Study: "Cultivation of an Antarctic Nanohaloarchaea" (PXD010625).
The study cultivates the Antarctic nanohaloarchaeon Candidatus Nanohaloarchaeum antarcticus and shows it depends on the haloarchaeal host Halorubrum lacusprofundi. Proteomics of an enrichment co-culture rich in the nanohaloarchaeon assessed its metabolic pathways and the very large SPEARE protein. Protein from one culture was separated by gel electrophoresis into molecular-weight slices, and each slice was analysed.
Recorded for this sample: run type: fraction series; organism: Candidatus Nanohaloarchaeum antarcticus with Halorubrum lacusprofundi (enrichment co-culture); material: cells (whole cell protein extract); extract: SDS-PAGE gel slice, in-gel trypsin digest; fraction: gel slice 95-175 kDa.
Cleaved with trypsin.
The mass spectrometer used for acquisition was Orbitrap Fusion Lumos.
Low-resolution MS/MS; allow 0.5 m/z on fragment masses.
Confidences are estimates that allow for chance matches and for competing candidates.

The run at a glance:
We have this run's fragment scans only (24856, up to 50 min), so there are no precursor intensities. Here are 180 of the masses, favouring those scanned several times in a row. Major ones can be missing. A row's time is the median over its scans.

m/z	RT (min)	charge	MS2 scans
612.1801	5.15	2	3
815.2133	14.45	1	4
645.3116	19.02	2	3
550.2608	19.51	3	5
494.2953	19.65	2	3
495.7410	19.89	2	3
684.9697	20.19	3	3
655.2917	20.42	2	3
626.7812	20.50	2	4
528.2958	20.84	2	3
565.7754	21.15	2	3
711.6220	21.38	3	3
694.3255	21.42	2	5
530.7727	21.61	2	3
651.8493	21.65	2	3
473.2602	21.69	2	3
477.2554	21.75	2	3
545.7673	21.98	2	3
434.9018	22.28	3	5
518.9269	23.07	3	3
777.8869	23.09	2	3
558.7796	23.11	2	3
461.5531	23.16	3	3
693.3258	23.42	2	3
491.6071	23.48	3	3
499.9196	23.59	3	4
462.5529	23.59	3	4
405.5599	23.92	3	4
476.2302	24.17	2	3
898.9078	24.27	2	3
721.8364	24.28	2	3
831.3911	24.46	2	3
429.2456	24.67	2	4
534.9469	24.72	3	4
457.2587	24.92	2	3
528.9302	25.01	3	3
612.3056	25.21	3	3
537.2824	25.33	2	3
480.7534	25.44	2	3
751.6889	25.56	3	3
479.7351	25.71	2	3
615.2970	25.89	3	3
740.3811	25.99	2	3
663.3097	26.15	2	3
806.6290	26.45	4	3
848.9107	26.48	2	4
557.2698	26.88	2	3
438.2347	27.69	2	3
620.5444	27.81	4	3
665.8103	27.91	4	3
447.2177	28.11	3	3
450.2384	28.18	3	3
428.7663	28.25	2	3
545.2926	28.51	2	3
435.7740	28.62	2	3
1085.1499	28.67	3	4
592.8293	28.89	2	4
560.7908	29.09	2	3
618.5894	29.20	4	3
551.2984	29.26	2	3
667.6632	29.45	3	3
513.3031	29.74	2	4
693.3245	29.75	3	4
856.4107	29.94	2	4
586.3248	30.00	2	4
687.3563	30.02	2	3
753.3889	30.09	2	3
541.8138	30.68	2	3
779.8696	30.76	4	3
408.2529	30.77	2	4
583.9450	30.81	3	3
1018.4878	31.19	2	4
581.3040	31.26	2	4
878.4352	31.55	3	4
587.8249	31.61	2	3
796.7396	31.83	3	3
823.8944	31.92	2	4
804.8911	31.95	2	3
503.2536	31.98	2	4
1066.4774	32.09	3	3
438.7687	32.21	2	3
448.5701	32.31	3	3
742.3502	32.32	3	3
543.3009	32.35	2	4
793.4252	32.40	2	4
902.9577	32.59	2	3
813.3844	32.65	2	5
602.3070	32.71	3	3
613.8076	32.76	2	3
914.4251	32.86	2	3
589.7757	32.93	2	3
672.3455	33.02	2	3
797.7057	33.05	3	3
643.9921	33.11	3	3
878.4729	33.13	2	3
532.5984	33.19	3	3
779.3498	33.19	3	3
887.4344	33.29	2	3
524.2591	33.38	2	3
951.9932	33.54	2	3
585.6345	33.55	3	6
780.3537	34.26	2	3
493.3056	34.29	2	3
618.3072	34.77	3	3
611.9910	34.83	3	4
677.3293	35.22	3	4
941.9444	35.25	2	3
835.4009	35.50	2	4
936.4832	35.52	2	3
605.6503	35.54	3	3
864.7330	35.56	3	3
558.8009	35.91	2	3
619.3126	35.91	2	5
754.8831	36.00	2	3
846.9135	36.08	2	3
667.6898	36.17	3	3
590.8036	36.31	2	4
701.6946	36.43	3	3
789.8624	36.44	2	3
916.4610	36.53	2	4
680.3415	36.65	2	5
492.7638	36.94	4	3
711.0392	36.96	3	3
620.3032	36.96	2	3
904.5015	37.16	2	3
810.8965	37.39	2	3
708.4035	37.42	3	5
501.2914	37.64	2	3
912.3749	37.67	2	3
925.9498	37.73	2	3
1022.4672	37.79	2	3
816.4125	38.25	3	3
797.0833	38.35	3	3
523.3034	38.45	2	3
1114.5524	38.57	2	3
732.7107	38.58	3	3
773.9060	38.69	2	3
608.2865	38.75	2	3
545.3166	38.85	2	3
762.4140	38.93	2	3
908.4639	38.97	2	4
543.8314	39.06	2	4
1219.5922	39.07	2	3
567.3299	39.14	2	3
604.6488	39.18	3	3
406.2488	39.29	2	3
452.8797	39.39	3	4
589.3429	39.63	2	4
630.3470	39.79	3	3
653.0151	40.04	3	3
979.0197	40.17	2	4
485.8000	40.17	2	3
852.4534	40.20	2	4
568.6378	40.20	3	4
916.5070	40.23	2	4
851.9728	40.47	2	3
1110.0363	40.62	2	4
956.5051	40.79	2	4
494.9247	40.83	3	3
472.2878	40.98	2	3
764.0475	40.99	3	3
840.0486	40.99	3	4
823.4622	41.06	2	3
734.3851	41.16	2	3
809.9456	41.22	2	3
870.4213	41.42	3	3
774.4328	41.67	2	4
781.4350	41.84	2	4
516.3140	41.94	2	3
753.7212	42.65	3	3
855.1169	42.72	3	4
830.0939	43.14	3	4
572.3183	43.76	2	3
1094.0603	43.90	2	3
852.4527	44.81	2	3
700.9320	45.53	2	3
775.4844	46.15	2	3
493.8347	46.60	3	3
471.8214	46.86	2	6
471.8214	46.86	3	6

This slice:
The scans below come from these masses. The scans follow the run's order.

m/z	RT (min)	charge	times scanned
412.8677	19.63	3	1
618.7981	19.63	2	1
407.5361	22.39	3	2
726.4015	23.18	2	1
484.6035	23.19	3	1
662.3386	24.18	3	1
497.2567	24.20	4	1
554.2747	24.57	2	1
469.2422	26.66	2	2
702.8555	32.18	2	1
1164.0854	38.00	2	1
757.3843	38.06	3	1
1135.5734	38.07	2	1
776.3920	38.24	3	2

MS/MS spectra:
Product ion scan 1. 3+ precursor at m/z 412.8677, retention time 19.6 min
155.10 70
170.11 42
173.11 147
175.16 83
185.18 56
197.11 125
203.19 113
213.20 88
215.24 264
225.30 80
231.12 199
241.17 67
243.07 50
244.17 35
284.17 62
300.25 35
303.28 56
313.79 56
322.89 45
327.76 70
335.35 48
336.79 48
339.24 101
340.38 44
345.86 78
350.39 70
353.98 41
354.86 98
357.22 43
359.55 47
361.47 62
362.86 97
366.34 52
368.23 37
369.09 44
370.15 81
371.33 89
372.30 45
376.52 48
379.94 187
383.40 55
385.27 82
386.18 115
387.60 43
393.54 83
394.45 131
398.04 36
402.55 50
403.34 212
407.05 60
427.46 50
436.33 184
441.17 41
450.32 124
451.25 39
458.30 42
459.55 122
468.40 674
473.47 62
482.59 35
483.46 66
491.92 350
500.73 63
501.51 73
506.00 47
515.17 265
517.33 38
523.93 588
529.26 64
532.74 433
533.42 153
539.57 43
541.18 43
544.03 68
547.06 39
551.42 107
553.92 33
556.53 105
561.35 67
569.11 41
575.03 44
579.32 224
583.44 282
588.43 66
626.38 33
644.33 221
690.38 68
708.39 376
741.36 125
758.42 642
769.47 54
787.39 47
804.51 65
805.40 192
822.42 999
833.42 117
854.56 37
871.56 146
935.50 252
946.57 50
Assignment: ATEINEEM[+15.9949]KR - 99%
Fragment ions: 155.10 (b2-H2O), 173.11 (b2), 175.16 (y1), 284.17 (b3-H2O), 303.28 (y2), 354.86 (y5²⁺), 385.27 (b7-H2O²⁺), 394.45 (b7²⁺), 450.32 (y3), 451.25 (y3 isotope), 468.40 (y7²⁺), 523.93 (y8-H2O²⁺), 529.26 (b5), 532.74 (y8²⁺), 561.35 (y4-H2O), 579.32 (y4), 583.44 (y9²⁺), 708.39 (y5), 787.39 (b7), 805.40 (y6-NH3), 822.42 (y6), 935.50 (y7)

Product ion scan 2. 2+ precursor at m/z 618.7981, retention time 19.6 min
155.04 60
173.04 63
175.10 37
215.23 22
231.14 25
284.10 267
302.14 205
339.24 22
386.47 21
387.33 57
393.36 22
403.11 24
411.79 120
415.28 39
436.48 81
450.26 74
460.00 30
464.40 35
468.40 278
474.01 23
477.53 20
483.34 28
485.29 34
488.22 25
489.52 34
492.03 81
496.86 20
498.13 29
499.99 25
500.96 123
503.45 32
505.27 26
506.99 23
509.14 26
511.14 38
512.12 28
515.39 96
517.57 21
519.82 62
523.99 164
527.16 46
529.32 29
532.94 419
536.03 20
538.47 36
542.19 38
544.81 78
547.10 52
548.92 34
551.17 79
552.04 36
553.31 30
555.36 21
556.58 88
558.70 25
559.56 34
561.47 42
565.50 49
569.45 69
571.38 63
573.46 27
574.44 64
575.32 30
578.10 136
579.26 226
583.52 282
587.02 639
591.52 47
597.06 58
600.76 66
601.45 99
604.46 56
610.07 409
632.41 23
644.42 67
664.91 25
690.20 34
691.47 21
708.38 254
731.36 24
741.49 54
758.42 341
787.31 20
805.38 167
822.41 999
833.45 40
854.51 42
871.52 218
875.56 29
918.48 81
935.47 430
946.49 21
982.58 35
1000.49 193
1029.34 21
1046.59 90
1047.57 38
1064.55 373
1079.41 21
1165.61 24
The same neutral mass as scan 1, in a different charge state and at about the same time. Shared peaks include that scan's y3, y4, y5, y6, y7, y7²⁺, y8²⁺ and y9²⁺.
Assignment: ATEINEEM[+15.9949]KR - 99%
Fragment ions: 155.04 (b2-H2O), 173.04 (b2), 175.10 (y1), 284.10 (b3-H2O), 302.14 (b3), 387.33 (a4), 411.79 (y6²⁺), 415.28 (b4), 450.26 (y3), 468.40 (y7²⁺), 523.99 (y8-H2O²⁺), 529.32 (b5), 532.94 (y8²⁺), 579.26 (y4), 583.52 (y9²⁺), 610.07 (precursor-H2O²⁺), 708.38 (y5), 787.31 (b7), 805.38 (y6-NH3), 822.41 (y6), 918.48 (y7-NH3), 935.47 (y7), 1046.59 (y8-H2O), 1064.55 (y8), 1165.61 (y9)

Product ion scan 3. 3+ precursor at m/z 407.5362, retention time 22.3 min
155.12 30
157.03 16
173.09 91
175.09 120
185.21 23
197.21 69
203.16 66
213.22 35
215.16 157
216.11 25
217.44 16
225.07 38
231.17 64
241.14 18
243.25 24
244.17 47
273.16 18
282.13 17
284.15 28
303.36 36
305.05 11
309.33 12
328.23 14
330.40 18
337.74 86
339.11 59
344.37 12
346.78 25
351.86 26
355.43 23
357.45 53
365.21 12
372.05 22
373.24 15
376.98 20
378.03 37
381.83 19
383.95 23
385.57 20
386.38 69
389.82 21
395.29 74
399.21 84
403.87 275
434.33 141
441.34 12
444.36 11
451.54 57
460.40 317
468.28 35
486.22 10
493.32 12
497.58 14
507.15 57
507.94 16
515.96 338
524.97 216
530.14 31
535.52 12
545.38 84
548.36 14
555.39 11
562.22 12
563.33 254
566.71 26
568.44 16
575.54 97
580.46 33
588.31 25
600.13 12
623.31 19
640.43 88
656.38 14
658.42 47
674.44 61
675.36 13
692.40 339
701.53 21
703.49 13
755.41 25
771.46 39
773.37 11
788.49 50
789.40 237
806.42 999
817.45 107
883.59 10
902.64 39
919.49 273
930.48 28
Against scan 1, the neutral mass is about 15.99 Da lighter. Shared peaks include scan 1's b2, y1 and y2. Moved by the same mass, divided by the ion's charge: that scan's y3 to 434.33, y4 to 563.33, y5 to 692.40, y5²⁺ to 346.78, y6 to 806.42.
Assignment: ATEINEEMKR - 99%
Fragment ions: 155.12 (b2-H2O), 173.09 (b2), 175.09 (y1), 284.15 (b3-H2O), 303.36 (y2), 337.74 (y5-H2O²⁺), 346.78 (y5²⁺), 403.87 (y6²⁺), 434.33 (y3), 460.40 (y7²⁺), 515.96 (y8-H2O²⁺), 524.97 (y8²⁺), 545.38 (y4-H2O), 563.33 (y4), 575.54 (y9²⁺), 658.42 (b6), 692.40 (y5), 789.40 (y6-NH3), 806.42 (y6), 919.49 (y7)

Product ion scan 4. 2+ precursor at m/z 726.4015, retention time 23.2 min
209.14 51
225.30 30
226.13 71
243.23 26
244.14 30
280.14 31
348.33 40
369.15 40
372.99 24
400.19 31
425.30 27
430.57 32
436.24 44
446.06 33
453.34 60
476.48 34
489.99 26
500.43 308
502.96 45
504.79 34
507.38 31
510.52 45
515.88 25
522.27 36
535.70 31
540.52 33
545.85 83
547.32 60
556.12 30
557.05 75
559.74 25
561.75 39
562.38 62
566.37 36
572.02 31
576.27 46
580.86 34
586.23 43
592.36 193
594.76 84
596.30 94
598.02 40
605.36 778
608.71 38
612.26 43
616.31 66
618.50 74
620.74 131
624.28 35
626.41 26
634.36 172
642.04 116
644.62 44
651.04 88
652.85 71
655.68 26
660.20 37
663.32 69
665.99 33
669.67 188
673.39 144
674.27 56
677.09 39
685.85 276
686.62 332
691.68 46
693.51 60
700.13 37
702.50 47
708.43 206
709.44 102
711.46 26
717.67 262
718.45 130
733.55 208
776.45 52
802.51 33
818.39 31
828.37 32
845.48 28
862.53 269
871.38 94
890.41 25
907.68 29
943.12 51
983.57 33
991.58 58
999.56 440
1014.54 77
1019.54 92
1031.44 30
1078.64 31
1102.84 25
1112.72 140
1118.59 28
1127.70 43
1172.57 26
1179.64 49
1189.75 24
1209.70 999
Assignment: NKPIHEVSTLASR - 99%
Fragment ions: 226.13 (b2-NH3), 243.23 (b2), 244.14 (y2-H2O), 425.30 (a4), 436.24 (b4-NH3), 453.34 (b4), 500.43 (y9²⁺), 547.32 (y5), 562.38 (a5), 605.36 (y11²⁺), 634.36 (y6), 669.67 (y12²⁺), 702.50 (b6-NH3), 717.67 (precursor-H2O²⁺), 733.55 (y7), 845.48 (y8-NH3), 862.53 (y8), 999.56 (y9), 1112.72 (y10), 1209.70 (y11)

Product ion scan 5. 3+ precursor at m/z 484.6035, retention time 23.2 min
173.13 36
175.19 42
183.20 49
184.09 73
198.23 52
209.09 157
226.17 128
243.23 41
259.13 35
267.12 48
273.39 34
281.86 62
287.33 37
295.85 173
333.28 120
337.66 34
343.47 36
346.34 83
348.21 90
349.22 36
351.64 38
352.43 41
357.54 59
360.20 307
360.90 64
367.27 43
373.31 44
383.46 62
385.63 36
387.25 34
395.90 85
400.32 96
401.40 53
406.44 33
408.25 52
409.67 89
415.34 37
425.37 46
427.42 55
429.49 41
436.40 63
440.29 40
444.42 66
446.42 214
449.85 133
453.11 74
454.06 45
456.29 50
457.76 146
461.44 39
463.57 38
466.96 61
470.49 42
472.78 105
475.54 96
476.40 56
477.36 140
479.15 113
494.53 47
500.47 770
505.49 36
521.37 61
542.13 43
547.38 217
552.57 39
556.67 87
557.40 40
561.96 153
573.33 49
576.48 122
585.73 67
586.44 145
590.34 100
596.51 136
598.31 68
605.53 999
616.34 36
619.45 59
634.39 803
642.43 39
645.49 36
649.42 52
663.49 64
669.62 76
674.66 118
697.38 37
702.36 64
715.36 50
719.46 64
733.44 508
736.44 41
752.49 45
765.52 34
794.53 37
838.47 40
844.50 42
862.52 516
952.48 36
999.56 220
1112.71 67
Same neutral mass as scan 4, at another charge and at about the same time. Shared peaks include scan 4's y5, y6, y7, y8, y9, y9²⁺, y10 and y11²⁺.
Assignment: NKPIHEVSTLASR - 99%
Fragment ions: 175.19 (y1), 226.17 (b2-NH3), 243.23 (b2), 295.85 (b5²⁺), 333.28 (y3), 360.20 (b6²⁺), 367.27 (y7²⁺), 409.67 (b7²⁺), 446.42 (y4), 500.47 (y9²⁺), 547.38 (y5), 556.67 (y10²⁺), 573.33 (b5-NH3), 590.34 (b5), 605.53 (y11²⁺), 634.39 (y6), 719.46 (b6), 733.44 (y7), 862.52 (y8), 999.56 (y9), 1112.71 (y10)

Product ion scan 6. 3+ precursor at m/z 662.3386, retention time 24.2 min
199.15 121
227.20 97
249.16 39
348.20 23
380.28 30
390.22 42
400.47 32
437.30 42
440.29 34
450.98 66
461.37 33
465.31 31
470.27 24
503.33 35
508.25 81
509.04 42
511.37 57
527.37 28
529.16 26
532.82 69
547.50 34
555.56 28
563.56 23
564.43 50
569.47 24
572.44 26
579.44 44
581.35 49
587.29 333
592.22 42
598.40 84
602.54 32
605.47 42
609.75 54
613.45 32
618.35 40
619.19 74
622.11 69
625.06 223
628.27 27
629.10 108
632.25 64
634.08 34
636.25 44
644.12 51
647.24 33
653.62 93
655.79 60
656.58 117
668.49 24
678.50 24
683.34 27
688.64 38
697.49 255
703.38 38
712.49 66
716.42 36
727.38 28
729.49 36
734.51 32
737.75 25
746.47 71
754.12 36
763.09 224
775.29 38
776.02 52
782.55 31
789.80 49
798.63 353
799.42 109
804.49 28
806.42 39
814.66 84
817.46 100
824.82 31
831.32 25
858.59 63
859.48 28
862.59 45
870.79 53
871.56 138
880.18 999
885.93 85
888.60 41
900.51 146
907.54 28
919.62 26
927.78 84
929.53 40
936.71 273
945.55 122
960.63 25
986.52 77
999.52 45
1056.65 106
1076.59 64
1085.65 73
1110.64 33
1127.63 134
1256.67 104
Assignment: ILYAMHEAGVTSNSAHRK - 99%
Fragment ions: 199.15 (a2), 227.20 (b2), 390.22 (b3), 440.29 (y3), 461.37 (b4), 511.37 (y4), 587.29 (y16³⁺), 598.40 (y5), 625.06 (y17³⁺), 629.10 (y12²⁺), 656.58 (precursor-H2O³⁺), 697.49 (y13²⁺), 712.49 (y6), 729.49 (b6), 763.09 (y14²⁺), 798.63 (y15²⁺), 799.42 (y7), 858.59 (b7), 859.48 (b7 isotope), 880.18 (y16²⁺), 900.51 (y8), 929.53 (b8), 936.71 (y17²⁺), 986.52 (b9), 999.52 (y9), 1056.65 (y10), 1085.65 (b10), 1127.63 (y11), 1256.67 (y12)

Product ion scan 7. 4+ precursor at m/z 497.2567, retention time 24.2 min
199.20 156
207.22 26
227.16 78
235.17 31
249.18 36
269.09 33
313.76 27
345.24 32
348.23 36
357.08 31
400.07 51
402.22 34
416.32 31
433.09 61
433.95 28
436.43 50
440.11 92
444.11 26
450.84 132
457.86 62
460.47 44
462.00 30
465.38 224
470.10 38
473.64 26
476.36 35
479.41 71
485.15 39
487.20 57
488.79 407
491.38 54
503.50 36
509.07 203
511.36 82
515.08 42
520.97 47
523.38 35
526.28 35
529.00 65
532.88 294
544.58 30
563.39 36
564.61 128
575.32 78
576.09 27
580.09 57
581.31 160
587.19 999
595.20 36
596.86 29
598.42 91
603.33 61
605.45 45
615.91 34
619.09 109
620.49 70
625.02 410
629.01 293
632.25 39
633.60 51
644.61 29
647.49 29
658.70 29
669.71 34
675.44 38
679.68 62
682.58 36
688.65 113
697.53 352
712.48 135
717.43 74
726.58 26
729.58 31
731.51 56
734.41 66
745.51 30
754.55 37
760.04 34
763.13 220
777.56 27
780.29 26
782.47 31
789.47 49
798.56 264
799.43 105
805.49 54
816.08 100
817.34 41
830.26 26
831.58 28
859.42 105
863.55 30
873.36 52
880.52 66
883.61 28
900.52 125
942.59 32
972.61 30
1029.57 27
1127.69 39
Assignment: ILYAMHEAGVTSNSAHRK isolated at M+1 - 99%
Fragment ions: 199.20 (a2), 227.16 (b2), 450.84 (y8²⁺), 465.38 (b8²⁺ or y13³⁺), 509.07 (y14³⁺), 511.36 (y4), 532.88 (y15³⁺), 564.61 (y11²⁺), 587.19 (y16³⁺), 598.42 (y5), 625.02 (y17³⁺), 629.01 (y12²⁺), 697.53 (y13²⁺), 712.48 (y6), 763.13 (y14²⁺), 782.47 (y7-NH3), 798.56 (y15²⁺), 799.43 (y7), 900.52 (y8), 1127.69 (y11)

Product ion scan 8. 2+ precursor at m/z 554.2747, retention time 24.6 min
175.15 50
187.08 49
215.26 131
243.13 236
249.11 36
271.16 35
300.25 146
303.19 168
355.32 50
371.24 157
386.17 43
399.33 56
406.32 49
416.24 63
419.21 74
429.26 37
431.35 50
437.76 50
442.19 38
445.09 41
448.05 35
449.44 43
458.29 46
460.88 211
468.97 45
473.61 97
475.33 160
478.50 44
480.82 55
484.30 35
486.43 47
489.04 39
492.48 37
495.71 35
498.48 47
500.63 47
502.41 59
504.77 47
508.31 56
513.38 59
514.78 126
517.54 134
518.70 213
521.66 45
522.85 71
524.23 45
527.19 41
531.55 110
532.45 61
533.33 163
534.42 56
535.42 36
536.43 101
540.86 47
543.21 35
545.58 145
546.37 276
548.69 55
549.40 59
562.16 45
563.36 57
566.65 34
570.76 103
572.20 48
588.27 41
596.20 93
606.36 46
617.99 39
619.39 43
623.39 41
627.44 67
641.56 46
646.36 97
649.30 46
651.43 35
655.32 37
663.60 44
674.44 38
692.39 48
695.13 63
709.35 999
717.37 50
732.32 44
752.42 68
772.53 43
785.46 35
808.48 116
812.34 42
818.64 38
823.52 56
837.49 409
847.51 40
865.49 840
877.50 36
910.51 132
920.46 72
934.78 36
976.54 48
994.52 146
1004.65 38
Assignment: LEGVYAGDQR - 99%
Fragment ions: 175.15 (y1), 215.26 (a2), 243.13 (b2), 300.25 (b3), 303.19 (y2), 371.24 (a4), 399.33 (b4), 458.29 (y4-NH3), 475.33 (y4), 545.58 (precursor-H2O²⁺), 546.37 (y5), 692.39 (y6-NH3), 709.35 (y6), 808.48 (y7), 847.51 (y8-H2O), 865.49 (y8), 976.54 (y9-H2O), 994.52 (y9)

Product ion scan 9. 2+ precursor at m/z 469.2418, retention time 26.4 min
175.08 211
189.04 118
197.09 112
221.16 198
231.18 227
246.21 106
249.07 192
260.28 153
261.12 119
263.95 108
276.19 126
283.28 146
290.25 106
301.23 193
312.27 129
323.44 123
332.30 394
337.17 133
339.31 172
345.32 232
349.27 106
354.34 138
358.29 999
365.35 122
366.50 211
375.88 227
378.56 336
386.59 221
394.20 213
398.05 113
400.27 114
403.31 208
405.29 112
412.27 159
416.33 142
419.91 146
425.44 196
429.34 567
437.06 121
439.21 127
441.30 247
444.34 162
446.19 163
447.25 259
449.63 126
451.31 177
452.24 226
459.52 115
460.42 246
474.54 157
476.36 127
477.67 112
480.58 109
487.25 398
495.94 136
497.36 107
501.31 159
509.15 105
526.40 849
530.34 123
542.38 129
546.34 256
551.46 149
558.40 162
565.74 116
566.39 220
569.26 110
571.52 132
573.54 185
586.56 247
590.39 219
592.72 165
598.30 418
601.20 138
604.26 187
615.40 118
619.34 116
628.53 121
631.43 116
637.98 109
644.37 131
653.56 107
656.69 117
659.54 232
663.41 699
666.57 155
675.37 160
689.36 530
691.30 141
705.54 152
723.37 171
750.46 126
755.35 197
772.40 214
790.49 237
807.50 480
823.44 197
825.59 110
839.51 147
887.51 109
Assignment: not identified

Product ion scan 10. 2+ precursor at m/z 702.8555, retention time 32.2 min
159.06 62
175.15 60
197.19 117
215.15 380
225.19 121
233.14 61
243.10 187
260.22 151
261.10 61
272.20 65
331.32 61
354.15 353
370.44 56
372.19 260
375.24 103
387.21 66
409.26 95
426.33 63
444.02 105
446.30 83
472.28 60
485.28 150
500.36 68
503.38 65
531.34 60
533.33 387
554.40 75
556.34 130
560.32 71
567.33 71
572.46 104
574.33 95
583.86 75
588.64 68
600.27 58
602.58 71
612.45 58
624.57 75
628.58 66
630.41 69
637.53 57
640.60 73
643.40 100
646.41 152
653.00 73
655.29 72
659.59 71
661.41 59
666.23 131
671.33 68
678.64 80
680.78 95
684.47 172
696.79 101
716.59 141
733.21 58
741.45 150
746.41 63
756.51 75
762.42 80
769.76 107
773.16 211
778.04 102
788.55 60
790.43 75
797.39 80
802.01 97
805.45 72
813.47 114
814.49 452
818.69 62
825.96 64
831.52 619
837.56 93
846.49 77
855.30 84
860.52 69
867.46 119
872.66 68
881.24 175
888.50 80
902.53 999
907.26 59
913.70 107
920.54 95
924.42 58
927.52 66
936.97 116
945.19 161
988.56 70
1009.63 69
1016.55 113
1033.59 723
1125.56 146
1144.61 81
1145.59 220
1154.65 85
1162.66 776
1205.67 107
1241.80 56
Assignment: EIEMAQGLSADIK - 99%
Fragment ions: 215.15 (a2), 225.19 (b2-H2O), 243.10 (b2), 260.22 (y2), 354.15 (b3-H2O), 372.19 (b3), 375.24 (y3), 446.30 (y4), 485.28 (b4-H2O), 503.38 (b4), 533.33 (y5), 556.34 (b5-H2O), 574.33 (b5), 646.41 (y6), 741.45 (b7-H2O), 813.47 (y8-H2O), 814.49 (y8-NH3), 831.52 (y8), 902.53 (y9), 1016.55 (y10-NH3), 1033.59 (y10), 1144.61 (y11-H2O), 1145.59 (b11), 1162.66 (y11)

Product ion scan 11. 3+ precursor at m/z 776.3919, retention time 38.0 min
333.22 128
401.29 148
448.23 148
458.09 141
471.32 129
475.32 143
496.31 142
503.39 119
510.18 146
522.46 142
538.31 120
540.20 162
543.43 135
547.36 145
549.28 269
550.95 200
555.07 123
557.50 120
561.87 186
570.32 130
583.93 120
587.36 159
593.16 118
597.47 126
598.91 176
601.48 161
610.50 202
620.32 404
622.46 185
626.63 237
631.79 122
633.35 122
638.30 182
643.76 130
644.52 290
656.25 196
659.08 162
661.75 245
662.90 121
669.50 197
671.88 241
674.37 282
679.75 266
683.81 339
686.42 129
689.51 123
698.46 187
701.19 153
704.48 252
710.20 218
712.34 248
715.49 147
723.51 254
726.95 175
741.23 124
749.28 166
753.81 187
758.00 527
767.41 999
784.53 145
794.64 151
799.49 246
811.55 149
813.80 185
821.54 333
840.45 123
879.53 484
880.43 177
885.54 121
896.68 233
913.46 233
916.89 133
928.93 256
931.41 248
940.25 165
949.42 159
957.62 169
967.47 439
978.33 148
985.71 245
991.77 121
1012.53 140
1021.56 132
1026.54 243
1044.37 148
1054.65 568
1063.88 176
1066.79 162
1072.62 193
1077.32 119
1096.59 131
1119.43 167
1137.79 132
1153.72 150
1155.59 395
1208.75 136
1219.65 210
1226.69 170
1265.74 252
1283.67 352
Assignment: TTITNLGTELGATSSIFATDE[+57.0215]K - 45%; TTITNLGTELGATSSIFATD[+57.0215]EK - 25%; something else - 30%
Too few site-determining ions to place the modification firmly.
Fragment ions (first sequence): 333.22 (y2), 448.23 (y3), 549.28 (y4), 620.32 (y5), 767.41 (y6), 880.43 (y7), 913.46 (b9-H2O), 931.41 (b9), 967.47 (y8), 1026.54 (b10-H2O), 1054.65 (y9), 1155.59 (y10), 1226.69 (y11), 1283.67 (y12)

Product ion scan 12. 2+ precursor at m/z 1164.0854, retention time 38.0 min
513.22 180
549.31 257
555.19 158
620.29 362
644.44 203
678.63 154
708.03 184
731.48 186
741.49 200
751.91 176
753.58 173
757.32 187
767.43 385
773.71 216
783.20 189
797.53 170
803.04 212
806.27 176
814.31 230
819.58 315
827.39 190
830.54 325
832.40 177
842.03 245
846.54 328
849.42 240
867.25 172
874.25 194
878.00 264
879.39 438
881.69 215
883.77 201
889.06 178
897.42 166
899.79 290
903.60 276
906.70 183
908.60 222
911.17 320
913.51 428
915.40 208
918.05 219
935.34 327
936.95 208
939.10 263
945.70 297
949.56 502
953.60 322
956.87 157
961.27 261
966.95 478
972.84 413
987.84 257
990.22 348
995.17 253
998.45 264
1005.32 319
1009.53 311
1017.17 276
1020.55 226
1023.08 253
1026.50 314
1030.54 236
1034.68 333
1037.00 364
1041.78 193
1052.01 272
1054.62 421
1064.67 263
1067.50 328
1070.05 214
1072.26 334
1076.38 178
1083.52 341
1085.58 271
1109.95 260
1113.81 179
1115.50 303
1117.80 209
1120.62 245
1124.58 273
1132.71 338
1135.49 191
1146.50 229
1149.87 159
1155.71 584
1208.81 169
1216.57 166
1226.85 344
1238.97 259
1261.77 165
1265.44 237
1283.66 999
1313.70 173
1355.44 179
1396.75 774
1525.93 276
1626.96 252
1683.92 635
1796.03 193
Assignment: TTITNLGTELGATSSIFATDE[+57.0215]K - 50%; TTITNLGTELGATSSIFATD[+57.0215]EK - 20%; something else - 30%
Too few site-determining ions to place the modification firmly.
Fragment ions (first sequence): 549.31 (y4), 620.29 (y5), 644.44 (b6), 767.43 (y6), 903.60 (a9), 913.51 (b9-H2O), 1054.62 (y9), 1113.81 (y21²⁺), 1226.85 (y11), 1283.66 (y12), 1396.75 (y13), 1525.93 (y14), 1626.96 (y15), 1683.92 (y16)

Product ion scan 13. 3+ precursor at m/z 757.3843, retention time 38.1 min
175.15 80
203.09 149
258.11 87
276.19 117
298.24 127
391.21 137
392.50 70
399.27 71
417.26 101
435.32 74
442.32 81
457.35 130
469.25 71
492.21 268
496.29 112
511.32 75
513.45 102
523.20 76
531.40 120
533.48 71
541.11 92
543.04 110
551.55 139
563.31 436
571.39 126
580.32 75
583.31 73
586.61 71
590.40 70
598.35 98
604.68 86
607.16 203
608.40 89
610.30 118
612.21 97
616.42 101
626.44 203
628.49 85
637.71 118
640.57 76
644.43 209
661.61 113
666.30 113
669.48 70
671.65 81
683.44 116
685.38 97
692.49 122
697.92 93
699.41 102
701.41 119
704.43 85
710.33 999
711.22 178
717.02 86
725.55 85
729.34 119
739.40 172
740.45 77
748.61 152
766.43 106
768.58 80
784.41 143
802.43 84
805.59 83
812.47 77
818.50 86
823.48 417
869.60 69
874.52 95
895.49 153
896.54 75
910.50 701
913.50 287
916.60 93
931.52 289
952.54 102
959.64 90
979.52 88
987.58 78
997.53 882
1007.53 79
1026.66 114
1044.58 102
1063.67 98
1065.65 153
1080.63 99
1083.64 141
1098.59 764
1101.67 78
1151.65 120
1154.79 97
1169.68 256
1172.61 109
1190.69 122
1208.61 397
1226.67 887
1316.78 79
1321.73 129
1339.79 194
Assignment: TTITNLGTELGATSSIFATDEK - 99%
Fragment ions: 175.15 (a2), 203.09 (b2), 276.19 (y2), 298.24 (b3-H2O), 391.21 (y3), 399.27 (b4-H2O), 417.26 (b4), 492.21 (y4), 531.40 (b5), 551.55 (b11²⁺), 563.31 (y5), 616.42 (a6), 626.44 (b6-H2O), 628.49 (b13-H2O²⁺), 644.43 (b6), 683.44 (b7-H2O), 701.41 (b7), 710.33 (y6), 711.22 (y6 isotope), 802.43 (b8), 823.48 (y7), 910.50 (y8), 913.50 (b9-H2O), 931.52 (b9), 979.52 (y9-H2O), 997.53 (y9), 1044.58 (b10), 1083.64 (b11-H2O), 1098.59 (y10), 1101.67 (b11), 1169.68 (y11), 1172.61 (b12), 1226.67 (y12), 1339.79 (y13)

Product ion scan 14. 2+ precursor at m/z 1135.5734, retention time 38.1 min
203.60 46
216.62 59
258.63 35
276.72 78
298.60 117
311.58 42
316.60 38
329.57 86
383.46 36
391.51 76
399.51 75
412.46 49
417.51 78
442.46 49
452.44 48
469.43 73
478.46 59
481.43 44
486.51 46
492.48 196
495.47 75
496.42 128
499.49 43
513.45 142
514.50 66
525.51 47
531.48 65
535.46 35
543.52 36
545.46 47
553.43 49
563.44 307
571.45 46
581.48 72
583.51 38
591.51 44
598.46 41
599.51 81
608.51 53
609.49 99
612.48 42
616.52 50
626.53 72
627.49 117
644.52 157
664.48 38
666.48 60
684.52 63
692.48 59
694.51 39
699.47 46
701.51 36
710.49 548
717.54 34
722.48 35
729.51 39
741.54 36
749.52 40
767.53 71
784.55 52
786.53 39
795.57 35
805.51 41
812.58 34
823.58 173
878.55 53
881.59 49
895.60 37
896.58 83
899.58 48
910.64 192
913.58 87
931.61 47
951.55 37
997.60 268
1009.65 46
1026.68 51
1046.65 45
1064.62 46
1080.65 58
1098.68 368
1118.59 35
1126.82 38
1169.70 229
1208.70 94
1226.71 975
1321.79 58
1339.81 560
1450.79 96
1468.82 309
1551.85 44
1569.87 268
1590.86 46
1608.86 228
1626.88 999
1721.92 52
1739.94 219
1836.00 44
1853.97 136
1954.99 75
The same neutral mass as scan 13, in a different charge state and at about the same time. The peaks in common include scan 13's y6, y7, y8, y9, y10, y11, y12 and y13.
Assignment: TTITNLGTELGATSSIFATDEK - 99%
Fragment ions: 492.48 (y4), 513.45 (b5-H2O), 531.48 (b5), 545.46 (y5-H2O), 563.44 (y5), 616.52 (a6), 626.53 (b6-H2O), 627.49 (b6-NH3), 644.52 (b6), 684.52 (b7-NH3), 692.48 (y6-H2O), 701.51 (b7), 710.49 (y6), 784.55 (b8-H2O), 805.51 (y7-H2O), 823.58 (y7), 910.64 (y8), 913.58 (b9-H2O), 931.61 (b9), 997.60 (y9), 1026.68 (b10-H2O), 1080.65 (y10-H2O), 1098.68 (y10), 1126.82 (precursor-H2O²⁺), 1169.70 (y11), 1208.70 (y12-H2O), 1226.71 (y12), 1321.79 (y13-H2O), 1339.81 (y13), 1450.79 (y14-H2O), 1468.82 (y14), 1551.85 (y15-H2O), 1569.87 (y15), 1608.86 (y16-H2O), 1626.88 (y16), 1721.92 (y17-H2O), 1739.94 (y17), 1836.00 (y18-H2O), 1853.97 (y18), 1954.99 (y19)

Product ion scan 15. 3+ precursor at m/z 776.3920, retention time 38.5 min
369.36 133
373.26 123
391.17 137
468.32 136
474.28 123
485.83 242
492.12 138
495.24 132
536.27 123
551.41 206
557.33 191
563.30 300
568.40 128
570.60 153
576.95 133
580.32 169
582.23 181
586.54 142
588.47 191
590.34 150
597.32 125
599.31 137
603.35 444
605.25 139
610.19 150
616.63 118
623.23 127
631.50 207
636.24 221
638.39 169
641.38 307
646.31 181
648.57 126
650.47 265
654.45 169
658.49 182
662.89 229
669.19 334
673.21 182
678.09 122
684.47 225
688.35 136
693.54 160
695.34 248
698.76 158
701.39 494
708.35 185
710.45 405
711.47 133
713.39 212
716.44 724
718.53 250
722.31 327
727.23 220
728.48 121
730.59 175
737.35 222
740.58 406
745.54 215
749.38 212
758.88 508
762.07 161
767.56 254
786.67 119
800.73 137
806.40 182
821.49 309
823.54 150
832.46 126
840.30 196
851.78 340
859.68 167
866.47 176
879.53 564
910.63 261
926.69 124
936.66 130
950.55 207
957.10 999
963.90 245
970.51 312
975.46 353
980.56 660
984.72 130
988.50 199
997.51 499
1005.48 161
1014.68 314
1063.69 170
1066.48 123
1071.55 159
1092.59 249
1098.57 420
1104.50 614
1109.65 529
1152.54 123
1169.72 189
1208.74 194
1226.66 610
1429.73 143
Against scan 14, this peptide measures about 57.02 Da heavier. Shared peaks include that scan's y5, y6, y7, y8, y9, y10, y11 and y12. Moved by the same mass: scan 14's b6 to 701.39, b9 to 988.50.
Assignment: [+57.0215]-TTITNLGTELGATSSIFATDEK - 70%; something else - 30%
Fragment ions: 373.26 (b3), 391.17 (y3), 474.28 (b4), 563.30 (y5), 701.39 (b6), 710.45 (y6), 711.47 (y6 isotope), 806.40 (y7-NH3), 823.54 (y7), 910.63 (y8), 970.51 (b9-H2O), 988.50 (b9), 997.51 (y9), 1098.57 (y10), 1169.72 (y11), 1226.66 (y12)

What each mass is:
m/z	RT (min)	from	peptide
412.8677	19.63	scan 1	ATEINEEM[+15.9949]KR
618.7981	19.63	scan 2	ATEINEEM[+15.9949]KR
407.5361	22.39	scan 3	ATEINEEMKR
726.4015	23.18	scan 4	NKPIHEVSTLASR
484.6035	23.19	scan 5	NKPIHEVSTLASR
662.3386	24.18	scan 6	ILYAMHEAGVTSNSAHRK
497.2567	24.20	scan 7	ILYAMHEAGVTSNSAHRK isolated at M+1
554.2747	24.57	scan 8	LEGVYAGDQR
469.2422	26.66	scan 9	unlabelled
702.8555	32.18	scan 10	EIEMAQGLSADIK
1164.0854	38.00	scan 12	TTITNLGTELGATSSIFATDE[+57.0215]K (uncertain)
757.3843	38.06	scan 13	TTITNLGTELGATSSIFATDEK
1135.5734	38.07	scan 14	TTITNLGTELGATSSIFATDEK
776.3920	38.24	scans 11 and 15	[+57.0215]-TTITNLGTELGATSSIFATDEK (uncertain)